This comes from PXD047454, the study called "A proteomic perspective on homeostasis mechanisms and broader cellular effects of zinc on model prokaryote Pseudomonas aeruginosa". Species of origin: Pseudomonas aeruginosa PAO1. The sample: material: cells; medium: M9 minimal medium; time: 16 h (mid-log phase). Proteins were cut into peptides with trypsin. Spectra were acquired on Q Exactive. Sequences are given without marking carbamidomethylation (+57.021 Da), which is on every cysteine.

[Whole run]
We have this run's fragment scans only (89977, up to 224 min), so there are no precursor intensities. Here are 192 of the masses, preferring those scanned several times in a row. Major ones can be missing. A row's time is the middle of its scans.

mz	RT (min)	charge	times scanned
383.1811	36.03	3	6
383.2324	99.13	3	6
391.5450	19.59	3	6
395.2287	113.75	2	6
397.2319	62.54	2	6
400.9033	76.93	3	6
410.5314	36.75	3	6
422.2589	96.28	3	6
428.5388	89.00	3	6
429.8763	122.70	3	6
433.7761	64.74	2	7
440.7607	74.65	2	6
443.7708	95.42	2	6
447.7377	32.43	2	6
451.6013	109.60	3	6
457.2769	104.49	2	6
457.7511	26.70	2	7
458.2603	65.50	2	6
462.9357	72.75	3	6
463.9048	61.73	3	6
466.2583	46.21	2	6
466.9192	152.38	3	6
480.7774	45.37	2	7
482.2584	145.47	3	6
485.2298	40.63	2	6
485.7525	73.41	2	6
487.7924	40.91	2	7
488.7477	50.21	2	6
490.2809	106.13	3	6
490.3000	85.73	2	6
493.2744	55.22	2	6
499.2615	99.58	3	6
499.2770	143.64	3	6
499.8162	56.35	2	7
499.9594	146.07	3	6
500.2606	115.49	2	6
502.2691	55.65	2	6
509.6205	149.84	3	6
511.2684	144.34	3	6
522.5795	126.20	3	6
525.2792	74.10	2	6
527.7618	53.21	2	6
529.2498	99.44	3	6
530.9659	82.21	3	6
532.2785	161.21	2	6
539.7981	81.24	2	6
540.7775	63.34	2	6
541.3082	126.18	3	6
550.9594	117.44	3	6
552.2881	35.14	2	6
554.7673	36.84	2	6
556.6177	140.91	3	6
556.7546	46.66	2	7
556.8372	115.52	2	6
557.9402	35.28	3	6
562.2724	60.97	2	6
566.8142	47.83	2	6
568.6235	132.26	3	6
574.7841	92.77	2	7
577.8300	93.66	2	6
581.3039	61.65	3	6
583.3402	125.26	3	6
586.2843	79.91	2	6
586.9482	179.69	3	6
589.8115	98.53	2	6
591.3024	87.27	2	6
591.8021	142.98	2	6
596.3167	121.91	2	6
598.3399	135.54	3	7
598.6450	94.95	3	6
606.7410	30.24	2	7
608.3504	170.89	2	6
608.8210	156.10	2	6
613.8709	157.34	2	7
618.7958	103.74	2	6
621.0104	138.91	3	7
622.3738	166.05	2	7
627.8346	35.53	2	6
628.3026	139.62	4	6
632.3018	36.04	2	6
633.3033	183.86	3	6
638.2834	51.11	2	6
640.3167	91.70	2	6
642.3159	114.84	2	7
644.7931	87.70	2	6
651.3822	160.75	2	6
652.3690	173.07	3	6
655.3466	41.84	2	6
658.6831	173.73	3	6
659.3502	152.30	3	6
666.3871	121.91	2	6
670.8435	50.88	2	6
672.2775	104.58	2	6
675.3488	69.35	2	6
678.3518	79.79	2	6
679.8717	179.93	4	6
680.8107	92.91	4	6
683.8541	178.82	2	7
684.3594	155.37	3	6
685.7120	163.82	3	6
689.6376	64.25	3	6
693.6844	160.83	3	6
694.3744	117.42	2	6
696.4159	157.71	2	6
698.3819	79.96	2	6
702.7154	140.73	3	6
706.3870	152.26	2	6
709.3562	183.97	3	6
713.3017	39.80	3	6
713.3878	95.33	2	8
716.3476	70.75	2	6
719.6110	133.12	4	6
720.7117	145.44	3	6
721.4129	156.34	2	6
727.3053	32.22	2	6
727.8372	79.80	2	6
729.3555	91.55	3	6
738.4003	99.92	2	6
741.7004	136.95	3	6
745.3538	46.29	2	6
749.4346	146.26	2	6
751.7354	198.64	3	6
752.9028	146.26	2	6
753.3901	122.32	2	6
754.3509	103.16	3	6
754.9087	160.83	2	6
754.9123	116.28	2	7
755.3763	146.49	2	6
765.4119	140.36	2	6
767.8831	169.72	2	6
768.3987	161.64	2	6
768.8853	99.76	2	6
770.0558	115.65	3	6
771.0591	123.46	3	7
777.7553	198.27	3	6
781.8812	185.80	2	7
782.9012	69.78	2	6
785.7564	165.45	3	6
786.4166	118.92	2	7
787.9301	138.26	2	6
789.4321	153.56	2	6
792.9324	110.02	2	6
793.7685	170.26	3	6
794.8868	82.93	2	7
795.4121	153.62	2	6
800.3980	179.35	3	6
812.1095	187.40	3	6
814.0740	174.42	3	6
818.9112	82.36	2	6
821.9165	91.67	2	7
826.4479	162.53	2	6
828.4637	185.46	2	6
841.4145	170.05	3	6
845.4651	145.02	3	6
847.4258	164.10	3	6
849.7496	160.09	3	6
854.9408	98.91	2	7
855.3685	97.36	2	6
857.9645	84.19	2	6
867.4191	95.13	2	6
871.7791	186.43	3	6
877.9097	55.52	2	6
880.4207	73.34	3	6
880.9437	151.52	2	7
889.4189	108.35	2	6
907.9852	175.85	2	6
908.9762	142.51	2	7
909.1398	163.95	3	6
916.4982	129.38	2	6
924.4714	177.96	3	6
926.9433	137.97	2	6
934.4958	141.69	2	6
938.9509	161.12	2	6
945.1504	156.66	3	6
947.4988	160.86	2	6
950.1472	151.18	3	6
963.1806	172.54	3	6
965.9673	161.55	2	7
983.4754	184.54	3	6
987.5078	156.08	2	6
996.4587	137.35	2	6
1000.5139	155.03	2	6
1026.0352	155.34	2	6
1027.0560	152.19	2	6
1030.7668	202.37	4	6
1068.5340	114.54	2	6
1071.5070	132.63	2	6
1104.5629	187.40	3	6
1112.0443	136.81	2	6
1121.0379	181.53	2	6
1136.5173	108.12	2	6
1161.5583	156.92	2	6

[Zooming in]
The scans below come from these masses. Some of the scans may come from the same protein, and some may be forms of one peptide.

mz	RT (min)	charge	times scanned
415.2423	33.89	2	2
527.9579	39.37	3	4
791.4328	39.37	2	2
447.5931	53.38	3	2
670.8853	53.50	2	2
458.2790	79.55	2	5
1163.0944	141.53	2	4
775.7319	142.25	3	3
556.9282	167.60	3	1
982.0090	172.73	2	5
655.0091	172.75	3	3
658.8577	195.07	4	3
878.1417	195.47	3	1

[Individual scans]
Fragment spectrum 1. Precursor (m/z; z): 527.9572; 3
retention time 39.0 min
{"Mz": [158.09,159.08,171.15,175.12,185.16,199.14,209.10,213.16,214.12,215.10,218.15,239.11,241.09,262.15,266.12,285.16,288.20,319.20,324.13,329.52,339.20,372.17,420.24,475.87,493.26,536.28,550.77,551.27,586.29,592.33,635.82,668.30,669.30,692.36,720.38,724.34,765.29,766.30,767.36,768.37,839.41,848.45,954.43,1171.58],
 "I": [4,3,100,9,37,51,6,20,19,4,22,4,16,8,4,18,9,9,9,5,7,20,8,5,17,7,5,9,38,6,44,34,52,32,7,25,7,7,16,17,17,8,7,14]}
Assignment: VVIVADHQQTATTAK (confident)
From: NADH-quinone oxidoreductase subunit G (nuoG, Q9I0J6)
Annotated peaks: 171.15 a2+; 185.16 int(VI-CO); 199.14 b2+; 213.16 int(VI); 218.15 y2+; 266.12 int(HQ); 319.20 y3+; 324.13 int(ADH); 420.24 y4+; 493.26 y9++; 550.77 y10++; 586.29 y11++; 592.33 y6+; 635.82 y12++; 692.36 y13++; 720.38 y7+; 848.45 y8+; 1171.58 y11+

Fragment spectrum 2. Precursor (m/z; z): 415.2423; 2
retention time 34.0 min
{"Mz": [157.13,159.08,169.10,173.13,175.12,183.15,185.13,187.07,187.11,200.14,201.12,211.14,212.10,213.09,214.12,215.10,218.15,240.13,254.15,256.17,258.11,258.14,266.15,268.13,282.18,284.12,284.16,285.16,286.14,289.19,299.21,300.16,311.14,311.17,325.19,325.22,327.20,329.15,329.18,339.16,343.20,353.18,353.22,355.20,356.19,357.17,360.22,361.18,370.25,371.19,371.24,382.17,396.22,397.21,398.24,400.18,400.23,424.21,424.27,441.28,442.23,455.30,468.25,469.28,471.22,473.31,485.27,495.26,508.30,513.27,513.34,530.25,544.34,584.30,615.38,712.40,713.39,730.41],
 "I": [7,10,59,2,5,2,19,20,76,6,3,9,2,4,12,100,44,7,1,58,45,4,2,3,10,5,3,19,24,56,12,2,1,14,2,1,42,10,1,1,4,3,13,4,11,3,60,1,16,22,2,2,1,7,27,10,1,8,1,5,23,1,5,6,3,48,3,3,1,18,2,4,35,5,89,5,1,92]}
Assignment: VDAALAAAK (confident)
From: NADH-quinone oxidoreductase subunit G (nuoG, Q9I0J6)
Annotated peaks: 157.13 int(AL-CO); 159.08 int(DA-CO); 185.13 int(AL); 187.07 int(DA); 187.11 a2+; 200.14 y2-H2O+; 201.12 y2-NH3+; 214.12 int(AAA); 215.10 b2+; 218.15 y2+; 256.17 int(AAL); 258.11 int(DAA); 258.14 a3+; 268.13 b3-H2O+; 286.14 b3+; 289.19 y3+; 327.20 int(AALA); 329.18 a4+; 339.16 b4-H2O+; 343.20 y4-NH3+; 357.17 b4+; 360.22 y4+; 371.19 int(DAAL); 473.31 y5+; 544.34 y6+; 615.38 y7+; 712.40 y8-H2O+; 730.41 y8+

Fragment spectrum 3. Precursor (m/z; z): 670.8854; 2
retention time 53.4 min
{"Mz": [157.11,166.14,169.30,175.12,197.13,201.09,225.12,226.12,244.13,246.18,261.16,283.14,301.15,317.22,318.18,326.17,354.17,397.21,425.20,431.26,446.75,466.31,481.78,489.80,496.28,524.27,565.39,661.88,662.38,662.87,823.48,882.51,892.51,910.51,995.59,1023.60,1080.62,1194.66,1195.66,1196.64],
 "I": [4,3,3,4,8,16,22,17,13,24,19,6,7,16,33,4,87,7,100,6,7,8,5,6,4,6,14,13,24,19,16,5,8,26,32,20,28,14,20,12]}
Assignment: RPLVVSGNSLGNK (confident)
From: NADH-quinone oxidoreductase subunit G (nuoG, Q9I0J6)
Annotated peaks: 244.13 y2-NH3+; 261.16 y2+; 301.15 y3-NH3+; 318.18 y3+; 431.26 y4+; 446.75 b9-H2O++; 466.31 b4+; 565.39 b5+; 661.88 precursor-H2O++; 662.38 precursor-NH3++; 823.48 b8+; 882.51 a9+; 910.51 b9+; 1023.60 b10+; 1080.62 b11+; 1194.66 b12+; 1195.66 b12+ isotope

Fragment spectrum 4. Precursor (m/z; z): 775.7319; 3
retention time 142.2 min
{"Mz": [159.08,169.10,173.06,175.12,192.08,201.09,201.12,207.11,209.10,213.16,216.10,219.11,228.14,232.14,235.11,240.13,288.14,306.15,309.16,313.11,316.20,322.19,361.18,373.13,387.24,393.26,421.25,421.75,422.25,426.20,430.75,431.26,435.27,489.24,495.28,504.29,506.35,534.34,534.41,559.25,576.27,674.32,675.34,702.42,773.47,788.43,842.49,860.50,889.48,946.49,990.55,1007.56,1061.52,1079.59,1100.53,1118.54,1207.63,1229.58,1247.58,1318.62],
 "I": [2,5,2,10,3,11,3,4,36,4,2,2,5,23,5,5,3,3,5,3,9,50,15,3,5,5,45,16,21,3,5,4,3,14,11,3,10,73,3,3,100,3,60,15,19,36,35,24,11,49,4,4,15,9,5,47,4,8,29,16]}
Assignment: AHLVLPAASFAEGDGTLVSQEGR (confident)
From: NADH-quinone oxidoreductase subunit G (nuoG, Q9I0J6)
Annotated peaks: 159.08 int(AS); 169.10 int(PA); 173.06 int(GD); 175.12 y1+; 201.09 int(AE); 207.11 int(SF-CO); 209.10 b2+; 213.16 int(LV); 216.10 int(SQ); 219.11 int(FA); 232.14 y2+; 235.11 int(SF); 240.13 int(PAA); 316.20 b6++; 322.19 b3+; 361.18 y3+; 373.13 int(AEGD); 387.24 b8++; 393.26 a4+; 421.25 b4+; 421.75 b9-H2O++; 430.75 b9++; 489.24 y4+; 495.28 b10-H2O++; 504.29 b10++; 506.35 a5+; 534.34 b5+; 559.25 y5-NH3+; 576.27 y5+; 675.34 y6+; 702.42 b7+; 773.47 b8+; 788.43 y7+; 842.49 b9-H2O+; 860.50 b9+; 889.48 y8+; 946.49 y9+; 1007.56 b10+; 1061.52 y10+; 1100.53 y11-H2O+; 1118.54 y11+; 1229.58 y12-H2O+; 1247.58 y12+; 1318.62 y13+

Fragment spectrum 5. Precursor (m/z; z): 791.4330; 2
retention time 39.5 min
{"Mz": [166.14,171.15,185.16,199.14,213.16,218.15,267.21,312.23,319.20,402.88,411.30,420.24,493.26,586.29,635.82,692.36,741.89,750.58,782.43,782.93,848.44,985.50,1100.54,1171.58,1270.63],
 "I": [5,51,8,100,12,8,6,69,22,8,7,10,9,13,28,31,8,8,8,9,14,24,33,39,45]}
Same neutral mass as scan 1, in a different charge state. Shared peaks include that scan's y3+, y4+, y8+, y9++, y11+, y11++, y12++ and y13++.
Assignment: VVIVADHQQTATTAK (confident)
From: NADH-quinone oxidoreductase subunit G (nuoG, Q9I0J6)
Annotated peaks: 171.15 a2+; 185.16 int(VI-CO); 199.14 b2+; 213.16 int(VI); 218.15 y2+; 312.23 b3+; 319.20 y3+; 411.30 b4+; 420.24 y4+; 493.26 y9++; 586.29 y11++; 635.82 y12++; 692.36 y13++; 741.89 y14++; 782.43 precursor-H2O++; 782.93 precursor-NH3++; 848.44 y8+; 985.50 y9+; 1100.54 y10+; 1171.58 y11+; 1270.63 y12+

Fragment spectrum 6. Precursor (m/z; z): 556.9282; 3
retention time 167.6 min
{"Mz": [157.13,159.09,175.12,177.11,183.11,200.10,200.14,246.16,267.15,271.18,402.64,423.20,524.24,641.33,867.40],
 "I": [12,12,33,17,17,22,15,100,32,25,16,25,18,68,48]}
Assignment: FFQVFDPTYYDAR (probable)
From: NADH-quinone oxidoreductase subunit G (nuoG, Q9I0J6)
Annotated peaks: 175.12 y1+; 246.16 y2+; 267.15 a2+; 423.20 b3+; 524.24 y4+; 867.40 y7-H2O+

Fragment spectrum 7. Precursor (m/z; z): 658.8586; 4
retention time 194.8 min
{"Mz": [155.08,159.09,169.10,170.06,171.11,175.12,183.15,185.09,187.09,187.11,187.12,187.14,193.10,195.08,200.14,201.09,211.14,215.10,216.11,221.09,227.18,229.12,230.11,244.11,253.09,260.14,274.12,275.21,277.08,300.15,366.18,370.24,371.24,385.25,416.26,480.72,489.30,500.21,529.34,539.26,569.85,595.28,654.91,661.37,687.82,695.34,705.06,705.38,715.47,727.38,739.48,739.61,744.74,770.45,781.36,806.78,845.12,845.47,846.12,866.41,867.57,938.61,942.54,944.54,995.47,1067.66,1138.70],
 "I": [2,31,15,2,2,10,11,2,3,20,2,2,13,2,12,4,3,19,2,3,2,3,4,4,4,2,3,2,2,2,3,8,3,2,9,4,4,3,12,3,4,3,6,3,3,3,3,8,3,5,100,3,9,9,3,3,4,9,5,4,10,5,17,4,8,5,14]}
Assignment: VDWTQLDHVTEAVAEAKPILAGIR (confident)
From: NADH-quinone oxidoreductase subunit G (nuoG, Q9I0J6)
Annotated peaks: 159.09 W immonium; 171.11 int(AV); 175.12 y1+; 183.15 int(PI-CO); 187.11 a2+; 200.14 int(AK); 201.09 int(EA); 211.14 int(PI); 215.10 b2+; 227.18 int(IL); 229.12 int(LD); 230.11 int(TQ); 253.09 int(DH); 300.15 int(EAV); 366.18 int(LDH); 370.24 y7++; 416.26 y4+; 529.34 y5+; 539.26 b9-NH3++; 569.85 y11++; 654.91 y13++; 739.48 y7+; 744.74 y21+++; 806.78 y22+++; 845.12 y23+++; 867.57 y8+; 938.61 y9+; 995.47 b8+; 1067.66 y10+; 1138.70 y11+

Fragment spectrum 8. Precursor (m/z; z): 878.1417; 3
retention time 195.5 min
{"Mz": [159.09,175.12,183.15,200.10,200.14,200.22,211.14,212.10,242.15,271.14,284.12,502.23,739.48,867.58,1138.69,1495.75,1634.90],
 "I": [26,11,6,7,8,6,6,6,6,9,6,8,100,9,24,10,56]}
Same neutral mass as scan 7, in a different charge state. Recurring here: that scan's y1+, y7+, y8+ and y11+.
Assignment: VDWTQLDHVTEAVAEAKPILAGIR (possible)
From: NADH-quinone oxidoreductase subunit G (nuoG, Q9I0J6), if the peptide is right
Annotated peaks: 159.09 W immonium; 175.12 y1+; 183.15 int(PI-CO); 200.14 int(AK); 211.14 int(PI); 242.15 int(QL); 502.23 b4+; 739.48 y7+; 867.58 y8+; 1138.69 y11+

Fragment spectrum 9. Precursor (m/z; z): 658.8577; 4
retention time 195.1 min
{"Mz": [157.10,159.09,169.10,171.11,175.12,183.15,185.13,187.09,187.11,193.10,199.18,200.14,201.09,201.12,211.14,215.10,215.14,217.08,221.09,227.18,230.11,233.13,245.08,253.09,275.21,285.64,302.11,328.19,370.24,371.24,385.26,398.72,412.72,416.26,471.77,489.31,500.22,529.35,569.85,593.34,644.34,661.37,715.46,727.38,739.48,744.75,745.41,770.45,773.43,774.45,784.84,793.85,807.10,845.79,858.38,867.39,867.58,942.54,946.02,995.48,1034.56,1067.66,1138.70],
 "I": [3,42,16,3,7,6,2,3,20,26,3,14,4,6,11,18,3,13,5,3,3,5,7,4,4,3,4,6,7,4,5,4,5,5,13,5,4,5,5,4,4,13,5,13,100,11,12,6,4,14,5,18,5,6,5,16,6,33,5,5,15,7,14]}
The same precursor as scan 7 and at about the same time. Shared peaks include scan 7's y5+, y7+, y7++, y8+, y10+, y11+, y11++ and y21+++.
Assignment: VDWTQLDHVTEAVAEAKPILAGIR (probable)
From: NADH-quinone oxidoreductase subunit G (nuoG, Q9I0J6)
Annotated peaks: 159.09 W immonium; 175.12 y1+; 187.11 a2+; 215.10 b2+; 370.24 y7++; 416.26 y4+; 529.35 y5+; 569.85 y11++; 739.48 y7+; 744.75 y21+++; 867.58 y8+; 1067.66 y10+; 1138.70 y11+

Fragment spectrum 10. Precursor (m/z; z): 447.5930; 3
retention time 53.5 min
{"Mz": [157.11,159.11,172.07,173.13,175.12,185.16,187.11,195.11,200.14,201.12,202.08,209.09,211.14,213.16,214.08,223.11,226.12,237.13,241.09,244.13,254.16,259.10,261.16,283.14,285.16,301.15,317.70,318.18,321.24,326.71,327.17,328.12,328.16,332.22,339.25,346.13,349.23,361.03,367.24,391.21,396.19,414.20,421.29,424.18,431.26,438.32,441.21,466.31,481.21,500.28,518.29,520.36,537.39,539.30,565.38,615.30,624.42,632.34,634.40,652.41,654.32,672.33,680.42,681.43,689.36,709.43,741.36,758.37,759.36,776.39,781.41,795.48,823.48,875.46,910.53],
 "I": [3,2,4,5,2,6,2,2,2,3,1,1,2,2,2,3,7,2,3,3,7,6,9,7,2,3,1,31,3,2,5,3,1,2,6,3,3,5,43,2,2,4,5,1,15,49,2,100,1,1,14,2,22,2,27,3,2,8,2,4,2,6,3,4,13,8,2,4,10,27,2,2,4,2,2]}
Same neutral mass as scan 3, at another charge and at about the same time. The peaks in common include that scan's b4+, b5+, b8+, y2+, y3+ and y4+.
Assignment: RPLVVSGNSLGNK (confident)
From: NADH-quinone oxidoreductase subunit G (nuoG, Q9I0J6)
Annotated peaks: 159.11 int(VS-CO); 172.07 int(GN); 173.13 int(SL-CO); 175.12 b3-H2O++; 185.16 int(LV-CO); 187.11 int(VS); 201.12 int(SL); 202.08 int(NS); 211.14 int(PL); 213.16 int(LV); 237.13 b2-NH3+; 241.09 int(SGN-H2O); 244.13 y2-NH3+; 254.16 b2+; 259.10 int(SGN); 261.16 y2+; 285.16 int(LGN); 301.15 y3-NH3+; 317.70 b6-H2O++; 318.18 y3+; 326.71 b6++; 339.25 a3+; 346.13 int(SGNS); 349.23 b3-H2O+; 367.24 b3+; 431.26 y4+; 438.32 a4+; 466.31 b4+; 500.28 y5-H2O+; 518.29 y5+; 537.39 a5+; 565.38 b5+; 624.42 a6+; 632.34 y6+; 634.40 b6-H2O+; 652.41 b6+; 672.33 y7-NH3+; 689.36 y7+; 709.43 b7+; 758.37 y8-H2O+; 759.36 y8-NH3+; 776.39 y8+; 795.48 a8+; 823.48 b8+; 875.46 y9+

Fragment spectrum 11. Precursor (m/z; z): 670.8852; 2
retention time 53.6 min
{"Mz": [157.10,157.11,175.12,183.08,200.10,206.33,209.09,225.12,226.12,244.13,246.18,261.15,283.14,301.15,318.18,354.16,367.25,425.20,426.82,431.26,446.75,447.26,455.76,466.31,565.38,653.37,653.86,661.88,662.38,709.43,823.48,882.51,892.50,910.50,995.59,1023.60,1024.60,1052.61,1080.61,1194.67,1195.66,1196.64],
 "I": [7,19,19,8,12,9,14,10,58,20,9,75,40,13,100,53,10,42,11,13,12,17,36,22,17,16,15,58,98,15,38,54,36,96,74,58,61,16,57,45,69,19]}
Same precursor as scan 3 and at about the same time. Recurring here: scan 3's b8+, b9+, b10+, b11+, b12+, y2+, y3+ and y4+.
Assignment: RPLVVSGNSLGNK (confident)
From: NADH-quinone oxidoreductase subunit G (nuoG, Q9I0J6)
Annotated peaks: 244.13 y2-NH3+; 261.15 y2+; 301.15 y3-NH3+; 318.18 y3+; 367.25 b3+; 431.26 y4+; 446.75 b9-H2O++; 455.76 b9++; 466.31 b4+; 565.38 b5+; 661.88 precursor-H2O++; 662.38 precursor-NH3++; 709.43 b7+; 823.48 b8+; 882.51 a9+; 892.50 b9-H2O+; 910.50 b9+; 995.59 a10+; 1023.60 b10+; 1024.60 b10+ isotope; 1052.61 a11+; 1080.61 b11+; 1194.67 b12+

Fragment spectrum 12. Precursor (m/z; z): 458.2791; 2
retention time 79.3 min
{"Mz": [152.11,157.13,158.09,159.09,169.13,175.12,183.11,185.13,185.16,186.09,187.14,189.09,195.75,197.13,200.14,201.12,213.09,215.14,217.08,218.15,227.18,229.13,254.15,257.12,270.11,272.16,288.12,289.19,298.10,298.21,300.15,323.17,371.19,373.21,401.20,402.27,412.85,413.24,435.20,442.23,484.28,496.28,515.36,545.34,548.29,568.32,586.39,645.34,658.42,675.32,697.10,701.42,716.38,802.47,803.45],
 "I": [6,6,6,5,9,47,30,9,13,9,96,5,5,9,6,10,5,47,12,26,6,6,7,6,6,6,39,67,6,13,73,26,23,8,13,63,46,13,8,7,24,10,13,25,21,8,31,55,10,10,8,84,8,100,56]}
Assignment: ITDALLAAK (confident)
From: NADH-quinone oxidoreductase subunit G (nuoG, Q9I0J6)
Annotated peaks: 157.13 int(AL-CO); 185.13 int(AL); 187.14 a2+; 189.09 int(TD-CO); 197.13 b2-H2O+; 200.14 y2-H2O+; 201.12 y2-NH3+; 215.14 b2+; 217.08 int(TD); 218.15 y2+; 227.18 int(LL); 270.11 int(TDA-H2O); 272.16 y3-NH3+; 288.12 int(TDA); 289.19 y3+; 298.21 int(ALL); 300.15 int(DAL); 401.20 b4+; 402.27 y4+; 413.24 int(DALL); 496.28 b5-H2O+; 515.36 y5+; 586.39 y6+; 701.42 y7+; 802.47 y8+

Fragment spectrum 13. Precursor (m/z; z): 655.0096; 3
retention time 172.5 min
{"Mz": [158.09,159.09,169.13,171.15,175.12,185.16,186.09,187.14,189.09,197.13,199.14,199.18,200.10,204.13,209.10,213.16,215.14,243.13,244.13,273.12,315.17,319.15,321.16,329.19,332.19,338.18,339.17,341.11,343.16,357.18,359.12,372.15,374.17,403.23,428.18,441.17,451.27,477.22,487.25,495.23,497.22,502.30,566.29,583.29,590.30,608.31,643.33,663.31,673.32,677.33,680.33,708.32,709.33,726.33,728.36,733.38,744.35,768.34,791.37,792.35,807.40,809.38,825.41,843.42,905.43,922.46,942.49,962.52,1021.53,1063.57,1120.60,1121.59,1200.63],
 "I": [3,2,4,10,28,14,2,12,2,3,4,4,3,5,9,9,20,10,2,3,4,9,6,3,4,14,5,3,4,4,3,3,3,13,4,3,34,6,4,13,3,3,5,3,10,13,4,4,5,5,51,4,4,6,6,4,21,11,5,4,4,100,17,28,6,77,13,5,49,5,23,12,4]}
Assignment: LTSGQADAVVVLENDLYR (confident)
From: NADH-quinone oxidoreductase subunit G (nuoG, Q9I0J6)
Annotated peaks: 158.09 y1-NH3+; 171.15 int(VV-CO); 175.12 y1+; 185.16 int(VL-CO); 186.09 int(GQ); 187.14 a2+; 189.09 int(TS); 197.13 b2-H2O+; 199.14 int(VV); 200.10 int(QA); 213.16 int(VL); 215.14 b2+; 243.13 int(LE); 273.12 int(SGQ); 321.16 y2-NH3+; 338.18 y2+; 341.11 int(END-H2O); 343.16 int(NDL); 357.18 int(LEN); 359.12 int(END); 374.17 int(TSGQ); 451.27 y3+; 487.25 b5+; 566.29 y4+; 663.31 y5-NH3+; 673.32 b7+; 680.33 y5+; 726.33 b8-H2O+; 744.35 b8+; 791.37 y6-H2O+; 792.35 y6-NH3+; 809.38 y6+; 825.41 b9-H2O+; 843.42 b9+; 905.43 y7-NH3+; 922.46 y7+; 942.49 b10+; 1021.53 y8+; 1120.60 y9+
Probable co-eluting peptide: HAQGTICYTTSPVHTIEAFVAQGK/4 at m/z 654.83, with 204.13 y2+; 209.10 b2+; 332.19 y3+; 403.23 y4+; 495.23 b5+; 502.30 y5+; 608.31 b6+; 768.34 b7+; 1063.57 y10+; 1200.63 y11+

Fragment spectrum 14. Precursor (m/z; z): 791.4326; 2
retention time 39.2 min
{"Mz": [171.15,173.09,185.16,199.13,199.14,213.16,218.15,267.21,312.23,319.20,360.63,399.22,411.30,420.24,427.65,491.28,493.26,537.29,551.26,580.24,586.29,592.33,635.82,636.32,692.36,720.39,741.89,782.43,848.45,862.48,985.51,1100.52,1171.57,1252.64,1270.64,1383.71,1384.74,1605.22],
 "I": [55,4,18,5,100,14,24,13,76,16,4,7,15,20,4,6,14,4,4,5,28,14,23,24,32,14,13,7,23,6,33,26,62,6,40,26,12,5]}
Same precursor as scan 5 and at about the same time. The peaks in common include scan 5's y9++, y10+, y11+, y11++, y12+, y12++, y13++ and y14++.
Assignment: VVIVADHQQTATTAK (confident)
From: NADH-quinone oxidoreductase subunit G (nuoG, Q9I0J6)
Annotated peaks: 171.15 a2+; 173.09 int(TA); 185.16 int(VI-CO); 199.14 b2+; 213.16 int(VI); 218.15 y2+; 312.23 b3+; 319.20 y3+; 399.22 int(IVAD); 411.30 b4+; 420.24 y4+; 491.28 y5+; 493.26 y9++; 537.29 b10-H2O++; 586.29 y11++; 592.33 y6+; 635.82 y12++; 636.32 y12++ isotope; 692.36 y13++; 720.39 y7+; 741.89 y14++; 782.43 precursor-H2O++; 848.45 y8+; 862.48 b8+; 985.51 y9+; 1100.52 y10+; 1171.57 y11+; 1270.64 y12+; 1383.71 y13+

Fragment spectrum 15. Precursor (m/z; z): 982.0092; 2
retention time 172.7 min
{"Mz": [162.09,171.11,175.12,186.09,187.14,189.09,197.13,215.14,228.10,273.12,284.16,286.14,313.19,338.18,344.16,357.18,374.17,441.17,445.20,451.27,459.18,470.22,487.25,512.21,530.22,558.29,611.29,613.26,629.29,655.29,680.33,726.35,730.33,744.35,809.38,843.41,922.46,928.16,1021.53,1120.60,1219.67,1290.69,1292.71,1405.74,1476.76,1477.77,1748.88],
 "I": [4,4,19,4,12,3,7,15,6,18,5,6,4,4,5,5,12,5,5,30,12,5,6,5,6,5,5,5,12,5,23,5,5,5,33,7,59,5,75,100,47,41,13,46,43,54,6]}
Same neutral mass as scan 13, at another charge and at about the same time. Shared peaks include that scan's y1+, y2+, y3+, y5+, y6+, y7+, y8+ and y9+.
Assignment: LTSGQADAVVVLENDLYR (confident)
From: NADH-quinone oxidoreductase subunit G (nuoG, Q9I0J6)
Annotated peaks: 171.11 int(AV); 175.12 y1+; 186.09 int(GQ); 187.14 a2+; 189.09 int(TS); 197.13 b2-H2O+; 215.14 b2+; 273.12 int(SGQ); 284.16 b3-H2O+; 286.14 int(DAV); 338.18 y2+; 344.16 int(SGQA); 357.18 int(LEN); 374.17 int(TSGQ); 451.27 y3+; 470.22 b5-NH3+; 487.25 b5+; 558.29 b6+; 655.29 b7-H2O+; 680.33 y5+; 726.35 b8-H2O+; 744.35 b8+; 809.38 y6+; 843.41 b9+; 922.46 y7+; 1021.53 y8+; 1120.60 y9+; 1219.67 y10+; 1290.69 y11+; 1405.74 y12+; 1476.76 y13+; 1477.77 y13+ isotope; 1748.88 y16+

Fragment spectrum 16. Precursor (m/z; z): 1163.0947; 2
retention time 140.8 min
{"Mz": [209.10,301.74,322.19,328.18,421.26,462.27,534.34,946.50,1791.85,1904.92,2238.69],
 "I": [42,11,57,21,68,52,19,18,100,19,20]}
Same neutral mass as scan 4, at another charge. The peaks in common include that scan's b2+, b3+, b4+, b5+ and y9+.
Assignment: AHLVLPAASFAEGDGTLVSQEGR (possible)
From: NADH-quinone oxidoreductase subunit G (nuoG, Q9I0J6), if the peptide is right
Annotated peaks: 209.10 b2+; 322.19 b3+; 421.26 b4+; 534.34 b5+; 946.50 y9+; 1791.85 y18+; 1904.92 y19+

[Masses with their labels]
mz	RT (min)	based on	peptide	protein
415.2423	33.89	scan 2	VDAALAAAK	nuoG
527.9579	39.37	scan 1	VVIVADHQQTATTAK	nuoG
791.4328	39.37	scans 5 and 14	VVIVADHQQTATTAK	nuoG
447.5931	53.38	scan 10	RPLVVSGNSLGNK	nuoG
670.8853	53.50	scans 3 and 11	RPLVVSGNSLGNK	nuoG
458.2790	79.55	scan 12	ITDALLAAK	nuoG
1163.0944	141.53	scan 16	AHLVLPAASFAEGDGTLVSQEGR (uncertain)	nuoG, if the peptide is right
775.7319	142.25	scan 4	AHLVLPAASFAEGDGTLVSQEGR	nuoG
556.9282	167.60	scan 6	FFQVFDPTYYDAR	nuoG
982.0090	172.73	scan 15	LTSGQADAVVVLENDLYR	nuoG
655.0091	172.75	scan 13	LTSGQADAVVVLENDLYR	nuoG
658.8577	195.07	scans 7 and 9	VDWTQLDHVTEAVAEAKPILAGIR	nuoG
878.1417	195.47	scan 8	VDWTQLDHVTEAVAEAKPILAGIR (uncertain)	nuoG, if the peptide is right

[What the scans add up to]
- Scans 1, 2, 3, 4, 5, 6, 7, 9, 10, 11, 12, 13, 14 and 15: 8 peptides of NADH-quinone oxidoreductase subunit G (nuoG, Q9I0J6). These scans cover residues 483-504, 553-570, 577-623, 627-639 and 661-684 of its 905 residues. Scans 8 and 16 may belong here too.